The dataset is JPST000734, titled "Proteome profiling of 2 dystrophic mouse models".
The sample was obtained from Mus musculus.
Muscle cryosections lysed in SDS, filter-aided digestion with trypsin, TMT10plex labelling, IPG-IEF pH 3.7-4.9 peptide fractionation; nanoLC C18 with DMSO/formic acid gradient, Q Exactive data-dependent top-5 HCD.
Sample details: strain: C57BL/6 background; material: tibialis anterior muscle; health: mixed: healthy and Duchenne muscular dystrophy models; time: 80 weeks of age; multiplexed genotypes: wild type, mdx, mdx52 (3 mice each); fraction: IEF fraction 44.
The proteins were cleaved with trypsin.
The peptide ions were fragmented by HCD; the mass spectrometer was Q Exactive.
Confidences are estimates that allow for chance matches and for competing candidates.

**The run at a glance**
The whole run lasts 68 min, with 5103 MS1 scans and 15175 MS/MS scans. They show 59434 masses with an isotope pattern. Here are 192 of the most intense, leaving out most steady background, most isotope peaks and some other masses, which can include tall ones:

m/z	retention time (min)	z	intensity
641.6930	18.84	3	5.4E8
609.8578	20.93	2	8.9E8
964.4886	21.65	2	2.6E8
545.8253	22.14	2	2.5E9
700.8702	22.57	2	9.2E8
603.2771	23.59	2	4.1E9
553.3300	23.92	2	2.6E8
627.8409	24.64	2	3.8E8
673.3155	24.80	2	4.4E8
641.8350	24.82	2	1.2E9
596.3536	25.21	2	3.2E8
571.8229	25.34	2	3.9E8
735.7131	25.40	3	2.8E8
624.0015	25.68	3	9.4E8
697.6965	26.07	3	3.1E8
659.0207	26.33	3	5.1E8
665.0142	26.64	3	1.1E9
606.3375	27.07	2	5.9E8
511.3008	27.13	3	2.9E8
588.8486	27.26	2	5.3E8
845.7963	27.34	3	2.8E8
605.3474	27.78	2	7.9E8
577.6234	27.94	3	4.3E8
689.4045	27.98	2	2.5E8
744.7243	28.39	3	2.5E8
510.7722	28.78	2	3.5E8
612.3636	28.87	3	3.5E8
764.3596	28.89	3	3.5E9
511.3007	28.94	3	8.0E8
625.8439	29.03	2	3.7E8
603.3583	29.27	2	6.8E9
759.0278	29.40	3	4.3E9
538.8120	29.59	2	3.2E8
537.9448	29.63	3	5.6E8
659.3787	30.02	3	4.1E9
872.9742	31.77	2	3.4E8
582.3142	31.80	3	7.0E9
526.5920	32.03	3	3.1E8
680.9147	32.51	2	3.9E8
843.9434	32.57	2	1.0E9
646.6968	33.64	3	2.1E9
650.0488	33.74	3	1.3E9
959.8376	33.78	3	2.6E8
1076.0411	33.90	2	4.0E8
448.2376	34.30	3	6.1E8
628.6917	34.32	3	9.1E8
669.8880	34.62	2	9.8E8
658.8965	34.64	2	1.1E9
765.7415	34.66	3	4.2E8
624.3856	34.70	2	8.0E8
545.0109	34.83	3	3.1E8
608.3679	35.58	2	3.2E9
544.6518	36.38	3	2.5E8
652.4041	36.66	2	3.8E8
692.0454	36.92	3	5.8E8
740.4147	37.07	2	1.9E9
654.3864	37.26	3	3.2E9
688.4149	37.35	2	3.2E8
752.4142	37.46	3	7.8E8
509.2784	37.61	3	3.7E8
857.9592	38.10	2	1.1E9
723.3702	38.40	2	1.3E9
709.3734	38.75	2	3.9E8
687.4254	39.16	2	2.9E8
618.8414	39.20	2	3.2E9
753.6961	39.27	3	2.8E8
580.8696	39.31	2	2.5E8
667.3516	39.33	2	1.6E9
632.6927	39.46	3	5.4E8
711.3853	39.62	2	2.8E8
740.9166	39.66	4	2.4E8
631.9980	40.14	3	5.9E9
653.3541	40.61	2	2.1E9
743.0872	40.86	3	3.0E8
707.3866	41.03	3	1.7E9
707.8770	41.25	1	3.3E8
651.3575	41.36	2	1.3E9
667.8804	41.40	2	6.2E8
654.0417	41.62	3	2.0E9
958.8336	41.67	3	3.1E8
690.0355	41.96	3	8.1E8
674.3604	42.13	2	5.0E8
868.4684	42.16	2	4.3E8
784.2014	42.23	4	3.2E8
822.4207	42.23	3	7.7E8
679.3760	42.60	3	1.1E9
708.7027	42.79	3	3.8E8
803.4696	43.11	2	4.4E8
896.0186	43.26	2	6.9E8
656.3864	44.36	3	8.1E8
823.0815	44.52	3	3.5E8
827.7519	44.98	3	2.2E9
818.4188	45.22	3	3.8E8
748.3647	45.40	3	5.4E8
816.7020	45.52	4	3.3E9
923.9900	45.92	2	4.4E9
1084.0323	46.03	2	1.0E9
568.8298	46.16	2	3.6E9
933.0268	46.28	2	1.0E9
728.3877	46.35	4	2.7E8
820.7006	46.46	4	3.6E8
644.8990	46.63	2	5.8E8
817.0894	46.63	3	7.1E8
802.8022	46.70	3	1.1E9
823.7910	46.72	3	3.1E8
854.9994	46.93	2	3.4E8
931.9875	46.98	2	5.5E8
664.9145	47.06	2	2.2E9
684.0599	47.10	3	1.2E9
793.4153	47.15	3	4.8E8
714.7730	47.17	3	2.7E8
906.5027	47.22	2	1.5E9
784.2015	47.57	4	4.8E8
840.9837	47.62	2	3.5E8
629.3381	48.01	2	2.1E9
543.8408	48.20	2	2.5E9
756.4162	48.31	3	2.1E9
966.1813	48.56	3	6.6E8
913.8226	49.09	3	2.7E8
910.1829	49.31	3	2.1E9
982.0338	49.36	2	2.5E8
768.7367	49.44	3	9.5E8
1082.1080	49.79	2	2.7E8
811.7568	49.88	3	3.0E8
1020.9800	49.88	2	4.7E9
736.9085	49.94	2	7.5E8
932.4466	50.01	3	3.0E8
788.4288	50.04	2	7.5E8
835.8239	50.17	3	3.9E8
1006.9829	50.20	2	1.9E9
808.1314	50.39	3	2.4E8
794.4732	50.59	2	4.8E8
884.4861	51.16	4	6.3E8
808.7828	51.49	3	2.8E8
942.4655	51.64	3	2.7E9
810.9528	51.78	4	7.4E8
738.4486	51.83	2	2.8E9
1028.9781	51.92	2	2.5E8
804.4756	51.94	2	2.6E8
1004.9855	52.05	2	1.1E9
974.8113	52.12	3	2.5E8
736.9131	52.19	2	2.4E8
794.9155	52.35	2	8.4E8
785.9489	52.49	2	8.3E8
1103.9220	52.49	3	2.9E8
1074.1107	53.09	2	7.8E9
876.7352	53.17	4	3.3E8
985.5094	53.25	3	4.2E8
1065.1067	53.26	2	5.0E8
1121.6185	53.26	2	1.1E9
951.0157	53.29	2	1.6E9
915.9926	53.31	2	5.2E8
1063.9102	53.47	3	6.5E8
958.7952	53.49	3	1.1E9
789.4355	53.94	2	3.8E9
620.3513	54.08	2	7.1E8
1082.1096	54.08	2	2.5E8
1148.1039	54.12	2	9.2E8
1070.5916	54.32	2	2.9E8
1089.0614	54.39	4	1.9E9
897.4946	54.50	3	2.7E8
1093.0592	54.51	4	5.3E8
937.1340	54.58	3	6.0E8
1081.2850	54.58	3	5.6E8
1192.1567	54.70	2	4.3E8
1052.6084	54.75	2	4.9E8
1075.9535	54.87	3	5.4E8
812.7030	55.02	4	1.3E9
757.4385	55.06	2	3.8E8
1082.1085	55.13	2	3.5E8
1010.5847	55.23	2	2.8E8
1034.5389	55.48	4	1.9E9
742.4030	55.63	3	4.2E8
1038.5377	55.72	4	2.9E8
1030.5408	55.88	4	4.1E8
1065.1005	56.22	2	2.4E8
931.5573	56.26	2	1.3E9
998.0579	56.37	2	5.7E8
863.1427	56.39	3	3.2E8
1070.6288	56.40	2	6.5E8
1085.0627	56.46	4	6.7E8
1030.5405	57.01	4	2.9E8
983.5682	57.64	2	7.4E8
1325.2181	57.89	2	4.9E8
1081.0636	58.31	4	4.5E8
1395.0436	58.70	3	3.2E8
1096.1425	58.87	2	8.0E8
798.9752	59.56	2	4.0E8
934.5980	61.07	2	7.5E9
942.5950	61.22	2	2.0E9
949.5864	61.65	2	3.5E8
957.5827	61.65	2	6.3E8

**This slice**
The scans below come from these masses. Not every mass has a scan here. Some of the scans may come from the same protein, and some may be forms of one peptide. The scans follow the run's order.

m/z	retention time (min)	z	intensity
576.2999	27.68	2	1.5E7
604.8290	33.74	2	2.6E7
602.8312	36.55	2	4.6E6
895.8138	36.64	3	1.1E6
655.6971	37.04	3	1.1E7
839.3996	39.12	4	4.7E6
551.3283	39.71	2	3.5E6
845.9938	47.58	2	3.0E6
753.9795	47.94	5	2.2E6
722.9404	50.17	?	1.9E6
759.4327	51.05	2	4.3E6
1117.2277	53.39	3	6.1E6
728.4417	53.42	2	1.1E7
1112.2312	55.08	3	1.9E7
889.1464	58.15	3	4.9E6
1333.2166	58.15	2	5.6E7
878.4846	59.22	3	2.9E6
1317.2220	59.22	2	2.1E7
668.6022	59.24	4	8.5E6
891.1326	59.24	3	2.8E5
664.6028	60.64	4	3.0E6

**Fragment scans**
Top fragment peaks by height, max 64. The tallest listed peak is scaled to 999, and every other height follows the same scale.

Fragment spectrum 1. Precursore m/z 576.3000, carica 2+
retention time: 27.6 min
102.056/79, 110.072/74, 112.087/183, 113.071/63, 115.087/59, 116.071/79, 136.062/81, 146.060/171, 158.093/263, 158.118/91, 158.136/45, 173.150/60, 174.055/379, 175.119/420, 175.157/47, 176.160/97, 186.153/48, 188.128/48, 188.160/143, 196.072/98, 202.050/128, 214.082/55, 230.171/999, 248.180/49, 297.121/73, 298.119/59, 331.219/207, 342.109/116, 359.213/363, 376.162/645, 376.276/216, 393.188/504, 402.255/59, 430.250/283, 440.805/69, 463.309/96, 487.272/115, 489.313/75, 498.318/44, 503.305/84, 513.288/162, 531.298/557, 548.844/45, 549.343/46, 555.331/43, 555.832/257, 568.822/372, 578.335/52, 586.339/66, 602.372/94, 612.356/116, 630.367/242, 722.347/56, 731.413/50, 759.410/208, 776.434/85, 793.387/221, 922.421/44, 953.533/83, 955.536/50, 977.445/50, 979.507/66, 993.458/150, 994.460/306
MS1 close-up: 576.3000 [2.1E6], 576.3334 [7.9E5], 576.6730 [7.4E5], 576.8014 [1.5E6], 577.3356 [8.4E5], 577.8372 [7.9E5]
Proposed sequence: (+229.16)-EATVEW(+31.99)R - strong
Ion assignments: imm(E) = 102.056, imm(R-NH3) = 112.087, y1-NH3 = 158.093, y1 = 175.119, tag ion = 230.171, a1 = 331.219, b1 = 359.213, y2-NH3 = 376.162, y2 = 393.188, a2 = 402.255, b2 = 430.250, a3 = 503.305, b3-H2O = 513.288, b3 = 531.298, a4 = 602.372, b4-H2O = 612.356, b4 = 630.367, y5 = 722.347, a5 = 731.413, b5 = 759.410, y6 = 793.387

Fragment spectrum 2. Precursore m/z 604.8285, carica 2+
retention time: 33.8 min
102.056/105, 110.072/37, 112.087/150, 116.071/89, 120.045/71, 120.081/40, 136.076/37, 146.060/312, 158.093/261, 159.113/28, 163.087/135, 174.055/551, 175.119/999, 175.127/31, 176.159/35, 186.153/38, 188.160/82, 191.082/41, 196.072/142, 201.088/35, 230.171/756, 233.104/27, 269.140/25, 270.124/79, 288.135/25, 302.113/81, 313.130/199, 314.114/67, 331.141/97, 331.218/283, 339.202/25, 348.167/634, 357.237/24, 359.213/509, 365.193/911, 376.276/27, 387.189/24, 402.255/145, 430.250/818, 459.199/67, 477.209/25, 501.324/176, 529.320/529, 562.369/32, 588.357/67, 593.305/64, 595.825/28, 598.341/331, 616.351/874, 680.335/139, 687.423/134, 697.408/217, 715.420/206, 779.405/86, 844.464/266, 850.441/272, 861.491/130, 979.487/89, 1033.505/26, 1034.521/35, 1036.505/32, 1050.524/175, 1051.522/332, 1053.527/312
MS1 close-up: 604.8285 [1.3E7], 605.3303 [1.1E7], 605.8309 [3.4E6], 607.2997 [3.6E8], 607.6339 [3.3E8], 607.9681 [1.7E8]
Proposed sequence: (+229.16)-EAVSVEW(+3.99)R - strong
Ion assignments: imm(E) = 102.056, imm(R-NH3) = 112.087, y1-NH3 = 158.093, y1 = 175.119, tag ion = 230.171, a1 = 331.218, y2-NH3 = 348.167, b1 = 359.213, y2 = 365.193, a2 = 402.255, b2 = 430.250, y3-NH3 = 477.209, a3 = 501.324, b3 = 529.320, a4 = 588.357, y4 = 593.305, prec-H2O++ = 595.825, b4-H2O = 598.341, b4 = 616.351, y5 = 680.335, a5 = 687.423, b5-H2O = 697.408, b5 = 715.420, y6 = 779.405, b6 = 844.464, y7 = 850.441

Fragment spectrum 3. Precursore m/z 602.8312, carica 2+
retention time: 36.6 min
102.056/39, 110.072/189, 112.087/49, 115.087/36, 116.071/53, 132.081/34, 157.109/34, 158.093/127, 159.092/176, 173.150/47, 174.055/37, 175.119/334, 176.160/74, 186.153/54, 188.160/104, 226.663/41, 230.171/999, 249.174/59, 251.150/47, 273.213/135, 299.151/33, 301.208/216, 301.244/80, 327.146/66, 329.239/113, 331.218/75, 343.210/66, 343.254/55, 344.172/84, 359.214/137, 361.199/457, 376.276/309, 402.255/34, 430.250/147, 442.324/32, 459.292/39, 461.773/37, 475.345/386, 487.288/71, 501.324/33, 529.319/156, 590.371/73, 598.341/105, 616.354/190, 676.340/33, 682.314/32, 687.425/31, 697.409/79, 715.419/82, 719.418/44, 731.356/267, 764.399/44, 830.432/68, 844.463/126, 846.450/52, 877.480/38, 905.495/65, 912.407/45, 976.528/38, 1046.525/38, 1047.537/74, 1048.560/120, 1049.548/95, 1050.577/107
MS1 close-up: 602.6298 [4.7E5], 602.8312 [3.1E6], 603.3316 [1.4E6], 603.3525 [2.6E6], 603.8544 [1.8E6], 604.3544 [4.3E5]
Against scan 2, the neutral mass is about 3.99 Da lighter. Shared peaks include scan 2's b1, b2, b3, b4, b5, b6 and y1. Shifted by that mass: scan 2's y2 to 361.199, y5 to 676.340, y7 to 846.450.
Proposed sequence: (+229.16)-EAVSVEWR - very strong
Ion assignments: imm(E) = 102.056, imm(R-NH3) = 112.087, y1-H2O = 157.109, y1-NH3 = 158.093, imm(W) = 159.092, y1 = 175.119, tag ion = 230.171, a1 = 331.218, y2-NH3 = 344.172, b1 = 359.214, y2 = 361.199, a2 = 402.255, b2 = 430.250, a3 = 501.324, b3 = 529.319, b4-H2O = 598.341, b4 = 616.354, y5 = 676.340, a5 = 687.425, b5-H2O = 697.409, b5 = 715.419, b6 = 844.463, y7 = 846.450

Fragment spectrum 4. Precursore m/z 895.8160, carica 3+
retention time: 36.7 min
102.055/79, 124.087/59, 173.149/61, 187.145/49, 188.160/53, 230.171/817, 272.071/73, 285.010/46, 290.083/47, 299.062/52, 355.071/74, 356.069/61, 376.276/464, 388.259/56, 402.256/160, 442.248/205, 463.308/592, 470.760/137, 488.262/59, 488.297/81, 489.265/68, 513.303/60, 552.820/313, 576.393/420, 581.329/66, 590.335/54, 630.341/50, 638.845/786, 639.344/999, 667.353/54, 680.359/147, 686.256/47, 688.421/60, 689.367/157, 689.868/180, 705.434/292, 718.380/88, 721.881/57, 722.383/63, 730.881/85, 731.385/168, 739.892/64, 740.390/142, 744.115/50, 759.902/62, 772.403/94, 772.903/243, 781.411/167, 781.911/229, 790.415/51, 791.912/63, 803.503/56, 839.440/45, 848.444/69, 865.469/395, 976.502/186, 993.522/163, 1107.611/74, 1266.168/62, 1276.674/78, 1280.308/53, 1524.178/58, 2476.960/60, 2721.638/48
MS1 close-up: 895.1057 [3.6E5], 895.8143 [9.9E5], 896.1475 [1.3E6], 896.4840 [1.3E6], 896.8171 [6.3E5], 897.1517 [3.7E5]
Proposed sequence: (+229.16)-SK(+229.16)EATEGDTTTLQC(+57.02)ELSK(+229.16) - very strong
Ion assignments: imm(E) = 102.055, tag ion = 230.171, C(+57.02)E-H2O internal = 272.071, C(+57.02)E internal = 290.083, y1 = 376.276, b3++ = 402.256, y2 = 463.308, y6-H2O++ = 488.262, b5++ = 488.297, b6++ = 552.820, y3 = 576.393, b7++ = 581.329, b8++ = 638.845, b8++ 13C = 639.344, b9-H2O++ = 680.359, b9++ = 689.367, b9++ 13C = 689.868, y4 = 705.434, b10-H2O++ = 730.881, b10++ = 739.892, b11-H2O++ = 781.411, b11-H2O++ 13C = 781.911, b11++ = 790.415, b3 = 803.503, y5-NH3 = 848.444, y5 = 865.469, y6-NH3 = 976.502, y6 = 993.522, b8 = 1276.674

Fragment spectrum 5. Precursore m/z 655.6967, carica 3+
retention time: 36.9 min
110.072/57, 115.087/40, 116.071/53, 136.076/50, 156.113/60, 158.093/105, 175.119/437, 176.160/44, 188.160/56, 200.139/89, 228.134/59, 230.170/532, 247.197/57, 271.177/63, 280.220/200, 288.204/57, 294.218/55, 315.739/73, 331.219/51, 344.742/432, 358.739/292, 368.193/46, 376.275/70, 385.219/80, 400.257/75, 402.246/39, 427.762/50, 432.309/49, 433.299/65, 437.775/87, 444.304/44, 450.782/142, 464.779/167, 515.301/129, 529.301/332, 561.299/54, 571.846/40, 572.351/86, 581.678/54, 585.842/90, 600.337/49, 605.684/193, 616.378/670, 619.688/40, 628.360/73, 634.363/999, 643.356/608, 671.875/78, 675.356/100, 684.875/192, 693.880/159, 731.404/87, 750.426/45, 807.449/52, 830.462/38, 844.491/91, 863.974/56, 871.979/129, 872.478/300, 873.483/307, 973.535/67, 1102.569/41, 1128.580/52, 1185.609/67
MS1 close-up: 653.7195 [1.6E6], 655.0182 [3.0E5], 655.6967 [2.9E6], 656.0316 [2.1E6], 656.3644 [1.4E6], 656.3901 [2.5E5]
Proposed sequence: (+229.16)-K(+229.16)EM(+15.99)EELDTLNIR - very strong
Ion assignments: y1-NH3 = 158.093, y1 = 175.119, tag ion = 230.170, y2-NH3 = 271.177, y2 = 288.204, b1++ = 294.218, b2++ = 358.739, y3-NH3 = 385.219, y3 = 402.246, b5++ = 561.299, y5 = 616.378, prec-CH4SO+++ = 634.363, b7++ = 675.356, y6 = 731.404, y7 = 844.491, y8 = 973.535, y9 = 1102.569, y10-CH4SO = 1185.609

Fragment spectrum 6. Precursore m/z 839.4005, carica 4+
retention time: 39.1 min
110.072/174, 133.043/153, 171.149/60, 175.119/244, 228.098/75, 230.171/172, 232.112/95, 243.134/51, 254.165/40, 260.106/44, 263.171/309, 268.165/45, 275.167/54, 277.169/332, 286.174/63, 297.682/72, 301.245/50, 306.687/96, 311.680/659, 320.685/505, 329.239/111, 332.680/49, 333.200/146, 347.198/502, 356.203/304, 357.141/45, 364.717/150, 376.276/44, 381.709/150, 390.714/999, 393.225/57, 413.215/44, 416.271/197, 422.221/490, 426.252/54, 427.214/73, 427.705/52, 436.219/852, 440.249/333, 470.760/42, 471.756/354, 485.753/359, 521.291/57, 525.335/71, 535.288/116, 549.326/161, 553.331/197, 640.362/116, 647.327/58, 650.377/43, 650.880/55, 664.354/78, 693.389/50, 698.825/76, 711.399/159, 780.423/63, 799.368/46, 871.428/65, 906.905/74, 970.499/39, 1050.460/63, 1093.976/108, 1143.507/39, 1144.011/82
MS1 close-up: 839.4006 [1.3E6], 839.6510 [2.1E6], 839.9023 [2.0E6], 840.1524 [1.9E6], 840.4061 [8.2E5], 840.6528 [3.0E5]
Proposed sequence: (+229.16)-VSHSAC(+57.02)VVVSGTESEAESSSGGELDDAFRR - very strong
Ion assignments: imm(H) = 110.072, imm(C(cam)) = 133.043, y1 = 175.119, tag ion = 230.171, C(+57.02)V-CO internal = 232.112, EL internal = 243.134, C(+57.02)V internal = 260.106, b3-H2O++ = 268.165, y4++ = 275.167, b3++ = 277.169, VVS internal = 286.174, a1 = 301.245, b4-H2O++ = 311.680, b4++ = 320.685, b1 = 329.239, y5++ = 332.680, b5-H2O++ = 347.198, b5++ = 356.203, b2 = 416.271, b6-H2O++ = 427.214, b6++ = 436.219, b7++ = 485.753, a3 = 525.335, b8++ = 535.288, y4 = 549.326, b3 = 553.331, b4 = 640.362, y5-NH3 = 647.327, y5 = 664.354, b5-H2O = 693.389, y13++ = 698.825, b5 = 711.399, b6 = 871.428, y17++ = 906.905, b7 = 970.499, y20++ = 1050.460, y21++ = 1093.976, y22++ = 1143.507, y22++ 13C = 1144.011

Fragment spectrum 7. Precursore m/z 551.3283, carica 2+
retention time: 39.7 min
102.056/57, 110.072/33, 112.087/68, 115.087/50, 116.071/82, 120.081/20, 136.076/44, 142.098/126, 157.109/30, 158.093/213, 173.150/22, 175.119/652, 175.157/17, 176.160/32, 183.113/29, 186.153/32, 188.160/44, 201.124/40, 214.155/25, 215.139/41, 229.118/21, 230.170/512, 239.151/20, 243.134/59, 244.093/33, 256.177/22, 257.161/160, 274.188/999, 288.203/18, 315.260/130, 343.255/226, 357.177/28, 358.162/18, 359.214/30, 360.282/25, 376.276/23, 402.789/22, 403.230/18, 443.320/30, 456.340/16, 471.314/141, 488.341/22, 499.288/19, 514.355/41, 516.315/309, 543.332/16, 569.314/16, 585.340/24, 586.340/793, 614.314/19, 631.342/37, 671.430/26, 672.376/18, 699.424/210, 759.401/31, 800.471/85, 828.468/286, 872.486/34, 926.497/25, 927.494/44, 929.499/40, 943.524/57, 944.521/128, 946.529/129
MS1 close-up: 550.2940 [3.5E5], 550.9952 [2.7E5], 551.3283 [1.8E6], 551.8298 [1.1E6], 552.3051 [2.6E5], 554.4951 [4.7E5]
Proposed sequence: (+229.16)-LQDLEVR - very strong
Ion assignments: imm(E) = 102.056, imm(R-NH3) = 112.087, y1-H2O = 157.109, y1-NH3 = 158.093, y1 = 175.119, DL-CO internal = 201.124, LE-CO internal = 215.139, DL internal = 229.118, tag ion = 230.170, LE internal = 243.134, QD internal = 244.093, y2-H2O = 256.177, y2-NH3 = 257.161, y2 = 274.188, a1 = 315.260, b1 = 343.255, QDL internal = 357.177, DLE internal = 358.162, y3 = 403.230, a2 = 443.320, b2 = 471.314, y4-NH3 = 499.288, y4 = 516.315, b3-NH3 = 569.314, b3 = 586.340, y5-NH3 = 614.314, y5 = 631.342, a4 = 671.430, b4 = 699.424, y6 = 759.401, a5 = 800.471, b5 = 828.468

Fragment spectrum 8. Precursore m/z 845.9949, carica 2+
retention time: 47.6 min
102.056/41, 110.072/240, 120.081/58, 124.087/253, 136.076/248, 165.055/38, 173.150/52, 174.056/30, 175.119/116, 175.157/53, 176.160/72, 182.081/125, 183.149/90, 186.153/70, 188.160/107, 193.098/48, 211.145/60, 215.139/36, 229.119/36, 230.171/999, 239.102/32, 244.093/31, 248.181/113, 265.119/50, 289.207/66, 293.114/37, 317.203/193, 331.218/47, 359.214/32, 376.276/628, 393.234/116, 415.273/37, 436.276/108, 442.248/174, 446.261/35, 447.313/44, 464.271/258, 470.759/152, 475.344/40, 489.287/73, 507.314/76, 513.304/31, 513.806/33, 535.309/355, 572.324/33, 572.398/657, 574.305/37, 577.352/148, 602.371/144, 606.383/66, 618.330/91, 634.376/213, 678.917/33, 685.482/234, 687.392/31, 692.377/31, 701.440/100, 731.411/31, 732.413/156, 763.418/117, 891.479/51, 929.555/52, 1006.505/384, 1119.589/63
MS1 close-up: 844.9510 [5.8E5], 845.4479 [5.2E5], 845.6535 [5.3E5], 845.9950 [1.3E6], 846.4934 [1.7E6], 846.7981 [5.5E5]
Proposed sequence: (+229.16)-SFAVEQDIPVK(+229.16) - very strong
Ion assignments: imm(E) = 102.056, imm(F) = 120.081, IP-CO internal = 183.149, IP internal = 211.145, VE internal = 229.119, tag ion = 230.171, QD internal = 244.093, a1 = 289.207, b1 = 317.203, y1 = 376.276, a2 = 436.276, b2-H2O = 446.261, b2 = 464.271, y2 = 475.344, a3 = 507.314, b3 = 535.309, y3 = 572.398, a4 = 606.383, b4 = 634.376, y4 = 685.482, b5 = 763.418, b6 = 891.479, b7 = 1006.505, b8 = 1119.589

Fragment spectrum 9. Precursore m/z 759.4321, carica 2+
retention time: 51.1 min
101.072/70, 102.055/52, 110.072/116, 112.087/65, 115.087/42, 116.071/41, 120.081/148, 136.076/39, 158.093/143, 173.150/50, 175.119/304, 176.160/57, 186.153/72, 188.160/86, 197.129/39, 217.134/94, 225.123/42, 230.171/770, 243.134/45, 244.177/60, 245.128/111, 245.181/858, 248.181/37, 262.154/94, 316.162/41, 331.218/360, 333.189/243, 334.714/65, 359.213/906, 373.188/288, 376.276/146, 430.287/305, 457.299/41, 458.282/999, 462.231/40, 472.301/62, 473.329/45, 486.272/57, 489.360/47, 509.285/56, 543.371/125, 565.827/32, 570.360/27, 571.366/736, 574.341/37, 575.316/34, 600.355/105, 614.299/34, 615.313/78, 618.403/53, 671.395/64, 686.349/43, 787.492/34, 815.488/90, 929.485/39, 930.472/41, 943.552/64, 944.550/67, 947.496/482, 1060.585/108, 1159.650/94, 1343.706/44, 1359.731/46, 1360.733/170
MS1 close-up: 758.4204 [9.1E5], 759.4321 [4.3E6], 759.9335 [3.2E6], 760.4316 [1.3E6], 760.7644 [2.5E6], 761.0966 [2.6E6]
Proposed sequence: (+229.16)-EVIPFQLEASR - very strong
Ion assignments: imm(Q) = 101.072, imm(E) = 102.055, imm(R-NH3) = 112.087, imm(F) = 120.081, y1-NH3 = 158.093, y1 = 175.119, LE-H2O internal = 225.123, tag ion = 230.171, LE internal = 243.134, y2-NH3 = 245.128, y2 = 262.154, y3-NH3 = 316.162, a1 = 331.218, y3 = 333.189, b1 = 359.213, PFQ internal = 373.188, a2 = 430.287, b2 = 458.282, y4 = 462.231, IPFQ internal = 486.272, a3 = 543.371, b3 = 571.366, y5 = 575.316, PFQLE internal = 615.313, y6-NH3 = 686.349, a5 = 787.492, b5 = 815.488, y8-H2O = 929.485, y8-NH3 = 930.472, b6 = 943.552, b6 13C = 944.550, y8 = 947.496, y9 = 1060.585, y10 = 1159.650

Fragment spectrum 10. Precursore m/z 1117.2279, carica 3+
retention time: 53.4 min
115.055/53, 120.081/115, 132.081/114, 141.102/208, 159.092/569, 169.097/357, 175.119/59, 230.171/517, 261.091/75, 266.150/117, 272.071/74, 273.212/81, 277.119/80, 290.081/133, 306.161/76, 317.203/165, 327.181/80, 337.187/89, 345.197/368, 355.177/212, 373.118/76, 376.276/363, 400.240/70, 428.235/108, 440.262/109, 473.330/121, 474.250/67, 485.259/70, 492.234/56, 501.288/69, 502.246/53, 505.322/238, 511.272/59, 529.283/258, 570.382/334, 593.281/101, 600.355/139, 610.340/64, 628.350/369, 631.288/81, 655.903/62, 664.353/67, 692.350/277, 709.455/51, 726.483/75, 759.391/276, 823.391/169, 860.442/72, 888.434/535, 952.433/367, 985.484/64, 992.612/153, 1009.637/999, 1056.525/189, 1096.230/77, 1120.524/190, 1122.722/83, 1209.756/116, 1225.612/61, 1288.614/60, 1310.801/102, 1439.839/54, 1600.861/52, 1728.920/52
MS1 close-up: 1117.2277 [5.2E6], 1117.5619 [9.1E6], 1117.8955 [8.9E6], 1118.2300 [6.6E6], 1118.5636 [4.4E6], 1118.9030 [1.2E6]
Proposed sequence: (+229.16)-DM(+15.99)TVMEPAPAWFEC(+57.02)ETSIPSVRPPK(+229.16) - very strong
Ion assignments: imm(F) = 120.081, PA-CO internal = 141.102, imm(W) = 159.092, PA internal = 169.097, tag ion = 230.171, ME internal = 261.091, PAP internal = 266.150, EC(+57.02)-H2O internal = 272.071, FE internal = 277.119, EC(+57.02) internal = 290.081, a1 = 317.203, PAPA internal = 337.187, b1 = 345.197, PAW internal = 355.177, y1 = 376.276, b2-CH4SO = 428.235, PSVR internal = 440.262, y2 = 473.330, b2 = 492.234, PAWF internal = 502.246, y7++ = 505.322, b3-CH4SO = 529.283, y3 = 570.382, b3 = 593.281, b4-CH4SO = 628.350, PAWFE internal = 631.288, y10++ = 655.903, a4 = 664.353, b4 = 692.350, y4-NH3 = 709.455, y4 = 726.483, b5-CH4SO = 759.391, b5 = 823.391, b6-CH4SO = 888.434, b6 = 952.433, b7-CH4SO = 985.484, y7-NH3 = 992.612, y7 = 1009.637, b8-CH4SO = 1056.525, b8 = 1120.524, y8 = 1122.722, y9 = 1209.756, b10 = 1288.614, y10 = 1310.801, y11 = 1439.839, y13 = 1728.920

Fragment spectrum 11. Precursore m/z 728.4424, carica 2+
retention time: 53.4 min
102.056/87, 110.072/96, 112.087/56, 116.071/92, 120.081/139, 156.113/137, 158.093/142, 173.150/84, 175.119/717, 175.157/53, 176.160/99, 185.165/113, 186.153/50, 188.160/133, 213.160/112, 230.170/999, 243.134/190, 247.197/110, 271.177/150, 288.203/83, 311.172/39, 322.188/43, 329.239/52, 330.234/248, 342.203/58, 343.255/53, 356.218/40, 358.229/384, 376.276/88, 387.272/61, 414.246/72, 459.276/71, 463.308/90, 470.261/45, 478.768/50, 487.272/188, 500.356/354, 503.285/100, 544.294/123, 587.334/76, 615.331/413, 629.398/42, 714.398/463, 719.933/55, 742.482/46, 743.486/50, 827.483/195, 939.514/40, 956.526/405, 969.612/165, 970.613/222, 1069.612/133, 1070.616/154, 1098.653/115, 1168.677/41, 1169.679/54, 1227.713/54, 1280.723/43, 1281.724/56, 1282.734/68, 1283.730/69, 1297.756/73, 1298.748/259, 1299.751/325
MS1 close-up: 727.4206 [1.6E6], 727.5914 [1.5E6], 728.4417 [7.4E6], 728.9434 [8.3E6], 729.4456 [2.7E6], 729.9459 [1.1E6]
Proposed sequence: (+229.16)-QEGAVLELVIR - very strong
Ion assignments: imm(E) = 102.056, imm(R-NH3) = 112.087, y1-NH3 = 158.093, y1 = 175.119, VL-CO internal = 185.165, VL internal = 213.160, tag ion = 230.170, LE internal = 243.134, y2-NH3 = 271.177, y2 = 288.203, a1 = 330.234, VLE internal = 342.203, LEL internal = 356.218, b1 = 358.229, y3 = 387.272, a2 = 459.276, b2 = 487.272, y4 = 500.356, b3 = 544.294, a4 = 587.334, b4 = 615.331, y5 = 629.398, b5 = 714.398, prec-NH3++ = 719.933, y6 = 742.482, b6 = 827.483, b7 = 956.526, y9 = 969.612, b8 = 1069.612, b8 13C = 1070.616, y10 = 1098.653, b9 = 1168.677, b9 13C = 1169.679

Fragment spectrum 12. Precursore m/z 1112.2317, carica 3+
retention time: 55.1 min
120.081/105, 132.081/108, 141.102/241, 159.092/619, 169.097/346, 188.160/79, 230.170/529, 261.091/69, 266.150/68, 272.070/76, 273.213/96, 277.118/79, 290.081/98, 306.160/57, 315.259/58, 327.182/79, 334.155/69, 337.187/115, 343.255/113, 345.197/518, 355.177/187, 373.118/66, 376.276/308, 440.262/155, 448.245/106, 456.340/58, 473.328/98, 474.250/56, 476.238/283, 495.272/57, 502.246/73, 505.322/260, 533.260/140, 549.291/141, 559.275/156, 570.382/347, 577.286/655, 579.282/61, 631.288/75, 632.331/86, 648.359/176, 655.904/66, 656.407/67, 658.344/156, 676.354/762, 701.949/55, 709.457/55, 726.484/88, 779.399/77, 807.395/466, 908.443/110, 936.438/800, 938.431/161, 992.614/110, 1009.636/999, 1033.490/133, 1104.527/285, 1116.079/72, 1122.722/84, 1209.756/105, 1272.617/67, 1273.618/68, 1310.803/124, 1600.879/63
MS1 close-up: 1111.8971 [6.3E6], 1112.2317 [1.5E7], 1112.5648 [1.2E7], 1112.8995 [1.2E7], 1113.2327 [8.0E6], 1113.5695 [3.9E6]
Proposed sequence: (+229.16)-DMTVMEPAPAWFEC(+57.02)ETSIPSVRPPK(+229.16) at M+1 - very strong
Ion assignments: imm(F) = 120.081, PA-CO internal = 141.102, imm(W) = 159.092, PA internal = 169.097, tag ion = 230.170, ME internal = 261.091, PAP internal = 266.150, EC(+57.02)-H2O internal = 272.070, FE internal = 277.118, EC(+57.02) internal = 290.081, WF-CO internal = 306.160, WF internal = 334.155, PAPA internal = 337.187, b1 = 345.197, PAW internal = 355.177, y1 = 376.276, PSVR internal = 440.262, a2 = 448.245, y2 = 473.328, b2 = 476.238, PAWF internal = 502.246, y7++ = 505.322, a3 = 549.291, b3-H2O = 559.275, y3 = 570.382, b3 = 577.286, PAWFE internal = 631.288, a4 = 648.359, y10++ = 655.904, y10++ 13C = 656.407, b4-H2O = 658.344, b4 = 676.354, y4-NH3 = 709.457, y4 = 726.484, a5 = 779.399, b5 = 807.395, a6 = 908.443, b6 = 936.438, y7-NH3 = 992.614, y7 = 1009.636, b7 = 1033.490, b8 = 1104.527, y8 = 1122.722, y9 = 1209.756, b10 = 1272.617, b10 13C = 1273.618, y10 = 1310.803

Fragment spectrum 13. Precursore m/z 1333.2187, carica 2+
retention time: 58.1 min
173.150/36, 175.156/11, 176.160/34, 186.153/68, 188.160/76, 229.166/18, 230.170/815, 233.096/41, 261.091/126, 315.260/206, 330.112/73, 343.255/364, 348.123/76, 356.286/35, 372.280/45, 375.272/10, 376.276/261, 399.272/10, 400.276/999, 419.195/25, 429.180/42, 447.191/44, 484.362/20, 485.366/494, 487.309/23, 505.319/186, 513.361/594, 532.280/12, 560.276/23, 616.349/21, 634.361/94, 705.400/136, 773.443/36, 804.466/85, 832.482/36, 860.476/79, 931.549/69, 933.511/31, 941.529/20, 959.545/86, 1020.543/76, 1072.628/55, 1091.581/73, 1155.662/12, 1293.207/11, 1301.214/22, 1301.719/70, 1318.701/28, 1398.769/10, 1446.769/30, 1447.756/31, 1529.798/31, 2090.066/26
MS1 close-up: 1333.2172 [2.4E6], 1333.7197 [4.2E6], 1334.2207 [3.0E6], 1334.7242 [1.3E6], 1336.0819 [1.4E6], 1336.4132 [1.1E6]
Proposed sequence: (+229.16)-LGIPM(+31.99)SVLM(+15.99)GANIASEVAEEK(+229.16) - strong
Ion assignments: tag ion = 230.170, PM(+31.99)-CO internal = 233.096, PM(+31.99) internal = 261.091, a1 = 315.260, PM(+31.99)S-H2O internal = 330.112, b1 = 343.255, PM(+31.99)S internal = 348.123, a2 = 372.280, y1 = 376.276, b2 = 400.276, PM(+31.99)SV internal = 447.191, a3 = 485.366, y2-H2O = 487.309, y2 = 505.319, b3 = 513.361, PM(+31.99)SVL internal = 560.276, y3-H2O = 616.349, y3 = 634.361, y4 = 705.400, b5 = 773.443, y5 = 804.466, a6 = 832.482, b6 = 860.476, a7 = 931.549, y6 = 933.511, b7-H2O = 941.529, b7 = 959.545, y7 = 1020.543, b8 = 1072.628, y8 = 1091.581, b9-CH4SO = 1155.662, prec-CH4SO++ = 1301.214, y10 = 1318.701, y12 = 1446.769, y13-CH4SO = 1529.798

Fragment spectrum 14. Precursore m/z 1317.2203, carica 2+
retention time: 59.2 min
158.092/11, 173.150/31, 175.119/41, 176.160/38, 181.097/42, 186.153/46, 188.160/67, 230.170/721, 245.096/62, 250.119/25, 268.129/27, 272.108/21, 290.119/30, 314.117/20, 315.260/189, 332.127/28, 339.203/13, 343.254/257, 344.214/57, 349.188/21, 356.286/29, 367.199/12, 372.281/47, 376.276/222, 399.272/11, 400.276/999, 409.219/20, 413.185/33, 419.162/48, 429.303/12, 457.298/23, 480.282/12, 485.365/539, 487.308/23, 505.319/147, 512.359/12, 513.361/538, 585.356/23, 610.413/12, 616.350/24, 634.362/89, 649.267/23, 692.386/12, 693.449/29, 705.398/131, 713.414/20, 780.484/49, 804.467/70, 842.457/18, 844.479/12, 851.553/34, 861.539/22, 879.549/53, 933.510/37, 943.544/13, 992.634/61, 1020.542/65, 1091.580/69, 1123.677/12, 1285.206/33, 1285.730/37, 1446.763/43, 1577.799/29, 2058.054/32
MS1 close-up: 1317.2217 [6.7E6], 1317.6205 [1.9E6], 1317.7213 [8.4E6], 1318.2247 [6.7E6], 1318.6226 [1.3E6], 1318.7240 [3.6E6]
Against scan 13, the neutral mass is about 32.00 Da lighter. The peaks in common include that scan's y2, y3, y4, y5, y6, y7, y8 and y12.
Proposed sequence: (+229.16)-LGIPM(+15.99)SVLMGANIASEVAEEK(+229.16) - very strong
Ion assignments: tag ion = 230.170, PM(+15.99) internal = 245.096, PM(+15.99)S-H2O internal = 314.117, a1 = 315.260, PM(+15.99)S internal = 332.127, b1 = 343.254, a2 = 372.281, y1 = 376.276, b2 = 400.276, a3 = 485.365, y2-H2O = 487.308, y2 = 505.319, b3 = 513.361, b4 = 610.413, y3-H2O = 616.350, y3 = 634.362, b5-CH4SO = 693.449, y4 = 705.398, b6-CH4SO = 780.484, y5 = 804.467, b6 = 844.479, b7-CH4SO = 879.549, y6 = 933.510, b7 = 943.544, b8-CH4SO = 992.634, y7 = 1020.542, y8 = 1091.580, b9-CH4SO = 1123.677, y12 = 1446.763, y13 = 1577.799

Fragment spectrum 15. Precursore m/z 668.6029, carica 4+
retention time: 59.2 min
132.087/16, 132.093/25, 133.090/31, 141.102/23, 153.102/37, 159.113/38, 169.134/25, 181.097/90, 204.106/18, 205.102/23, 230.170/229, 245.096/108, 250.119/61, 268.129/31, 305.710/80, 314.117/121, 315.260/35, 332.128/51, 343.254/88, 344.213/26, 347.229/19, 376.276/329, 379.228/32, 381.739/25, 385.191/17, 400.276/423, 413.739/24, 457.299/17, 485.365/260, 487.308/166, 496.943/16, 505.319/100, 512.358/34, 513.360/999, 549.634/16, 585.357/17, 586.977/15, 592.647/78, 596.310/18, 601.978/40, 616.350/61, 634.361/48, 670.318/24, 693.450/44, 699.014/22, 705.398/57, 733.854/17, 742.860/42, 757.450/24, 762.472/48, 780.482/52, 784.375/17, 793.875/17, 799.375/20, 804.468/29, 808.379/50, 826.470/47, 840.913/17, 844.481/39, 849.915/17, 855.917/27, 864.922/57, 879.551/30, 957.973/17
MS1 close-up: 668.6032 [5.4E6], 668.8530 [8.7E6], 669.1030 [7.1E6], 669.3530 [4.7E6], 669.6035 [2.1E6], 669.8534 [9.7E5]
Against scan 14, this peptide measures about 37.96 Da heavier. The peaks in common include that scan's b2, b3, b6, y1, y2, y3, y4 and y5.
Proposed sequence: (+229.16)-LGIPM(+15.99)SVLMGANIASEVAEEK(+229.16) with a potassium ion in place of a proton (+37.956 Da); the site is not settled - strong
Ion assignments: tag ion = 230.170, PM(+15.99) internal = 245.096, PM(+15.99)S-H2O internal = 314.117, a1 = 315.260, PM(+15.99)S internal = 332.128, b1 = 343.254, y1 = 376.276, b2 = 400.276, a3 = 485.365, y2-H2O = 487.308, y2 = 505.319, b3 = 513.360, y3-H2O = 616.350, y3 = 634.361, y10-NH3++ = 670.318, b5-CH4SO = 693.450, y4 = 705.398, y12-H2O++ = 733.854, y12++ = 742.860, b5 = 757.450, b6-CH4SO = 780.482, y13-H2O++ = 799.375, y5 = 804.468, y13++ = 808.379, b6-H2O = 826.470, b6 = 844.481, y14-H2O++ = 855.917, y14++ = 864.922, b7-CH4SO = 879.551, y16++ = 957.973

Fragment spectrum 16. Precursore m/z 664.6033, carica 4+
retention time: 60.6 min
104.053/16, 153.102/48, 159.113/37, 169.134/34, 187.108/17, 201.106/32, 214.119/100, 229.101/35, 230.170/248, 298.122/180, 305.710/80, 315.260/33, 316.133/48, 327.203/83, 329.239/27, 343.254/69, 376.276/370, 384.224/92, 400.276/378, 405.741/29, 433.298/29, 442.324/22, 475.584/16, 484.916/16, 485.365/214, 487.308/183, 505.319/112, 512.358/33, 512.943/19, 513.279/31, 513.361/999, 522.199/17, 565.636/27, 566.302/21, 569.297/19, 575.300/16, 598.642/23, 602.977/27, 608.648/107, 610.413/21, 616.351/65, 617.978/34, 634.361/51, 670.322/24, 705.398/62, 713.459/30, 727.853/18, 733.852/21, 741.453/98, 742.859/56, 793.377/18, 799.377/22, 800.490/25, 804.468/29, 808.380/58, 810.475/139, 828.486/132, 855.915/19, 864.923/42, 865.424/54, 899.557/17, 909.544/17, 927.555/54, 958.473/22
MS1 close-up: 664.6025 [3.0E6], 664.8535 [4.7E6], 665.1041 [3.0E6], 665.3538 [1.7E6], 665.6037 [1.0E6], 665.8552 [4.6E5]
Against scan 14, this peptide measures about 21.96 Da heavier. Recurring here: that scan's b2, b3, b4, y1, y2, y3, y4 and y5.
Proposed sequence: (+229.16)-LGIPMSVLMGANIASEVAEEK(+229.16), carrying a calcium ion in place of two protons (+37.947 Da) at an undetermined site - strong
Ion assignments: imm(M) = 104.053, SV-CO internal = 159.113, SV internal = 187.108, PM-CO internal = 201.106, PM internal = 229.101, tag ion = 230.170, PMS-H2O internal = 298.122, a1 = 315.260, PMS internal = 316.133, b1 = 343.254, y1 = 376.276, b2 = 400.276, a3 = 485.365, y2-H2O = 487.308, y2 = 505.319, b3 = 513.361, b4 = 610.413, y3-H2O = 616.351, y3 = 634.361, y10-NH3++ = 670.322, y4 = 705.398, a5 = 713.459, y12-H2O++ = 733.852, b5 = 741.453, y12++ = 742.859, y13-H2O++ = 799.377, a6 = 800.490, y5 = 804.468, y13++ = 808.380, b6-H2O = 810.475, b6 = 828.486, y14-H2O++ = 855.915, y14++ = 864.923, y14++ 13C = 865.424, a7 = 899.557, b7-H2O = 909.544, b7 = 927.555

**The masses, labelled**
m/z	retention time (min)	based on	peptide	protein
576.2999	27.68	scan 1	(+229.16)-EATVEW(+31.99)R	Obscn
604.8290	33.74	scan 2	(+229.16)-EAVSVEW(+3.99)R	Obscn
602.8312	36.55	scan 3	(+229.16)-EAVSVEWR	Obscn
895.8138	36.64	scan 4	(+229.16)-SK(+229.16)EATEGDTTTLQC(+57.02)ELSK(+229.16)	Obscn
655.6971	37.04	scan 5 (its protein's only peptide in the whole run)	(+229.16)-K(+229.16)EM(+15.99)EELDTLNIR	Dcaf6 (rests on one peptide)
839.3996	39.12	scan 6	(+229.16)-VSHSAC(+57.02)VVVSGTESEAESSSGGELDDAFRR	Obscn
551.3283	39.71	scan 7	(+229.16)-LQDLEVR	Obscn
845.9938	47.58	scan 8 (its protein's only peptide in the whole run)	(+229.16)-SFAVEQDIPVK(+229.16)	Pzp (rests on one peptide)
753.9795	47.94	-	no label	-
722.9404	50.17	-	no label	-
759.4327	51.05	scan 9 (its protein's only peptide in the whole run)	(+229.16)-EVIPFQLEASR	Rbsn (rests on one peptide)
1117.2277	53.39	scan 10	(+229.16)-DM(+15.99)TVMEPAPAWFEC(+57.02)ETSIPSVRPPK(+229.16)	Obscn
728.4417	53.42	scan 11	(+229.16)-QEGAVLELVIR	Obscn
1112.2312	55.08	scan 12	(+229.16)-DMTVMEPAPAWFEC(+57.02)ETSIPSVRPPK(+229.16) at M+1	Obscn
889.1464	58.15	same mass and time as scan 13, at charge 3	(+229.16)-LGIPM(+31.99)SVLM(+15.99)GANIASEVAEEK(+229.16)	Gpd1
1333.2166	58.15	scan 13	(+229.16)-LGIPM(+31.99)SVLM(+15.99)GANIASEVAEEK(+229.16)	Gpd1
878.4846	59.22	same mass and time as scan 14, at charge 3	(+229.16)-LGIPM(+15.99)SVLMGANIASEVAEEK(+229.16)	Gpd1
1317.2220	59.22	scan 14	(+229.16)-LGIPM(+15.99)SVLMGANIASEVAEEK(+229.16)	Gpd1
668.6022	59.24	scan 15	(+229.16)-LGIPM(+15.99)SVLMGANIASEVAEEK(+229.16), carrying a potassium ion in place of a proton (+37.956 Da) at an undetermined site	Gpd1
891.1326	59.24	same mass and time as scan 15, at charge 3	(+229.16)-LGIPM(+15.99)SVLMGANIASEVAEEK(+229.16) with a potassium ion in place of a proton (+37.956 Da); the site is not settled	Gpd1
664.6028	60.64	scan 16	(+229.16)-LGIPMSVLMGANIASEVAEEK(+229.16) plus a calcium ion in place of two protons (+37.947 Da), site not determined	Gpd1

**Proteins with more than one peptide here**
- Scans 1, 2, 3, 4, 6, 7, 10, 11 and 12: 7 peptides of Obscurin (Obscn, A2AAJ9). These scans cover residues 337-343, 2819-2843, 3666-3676, 3802-3819, 4421-4427, 4950-4957 and 5929-5958 of its 8886 residues.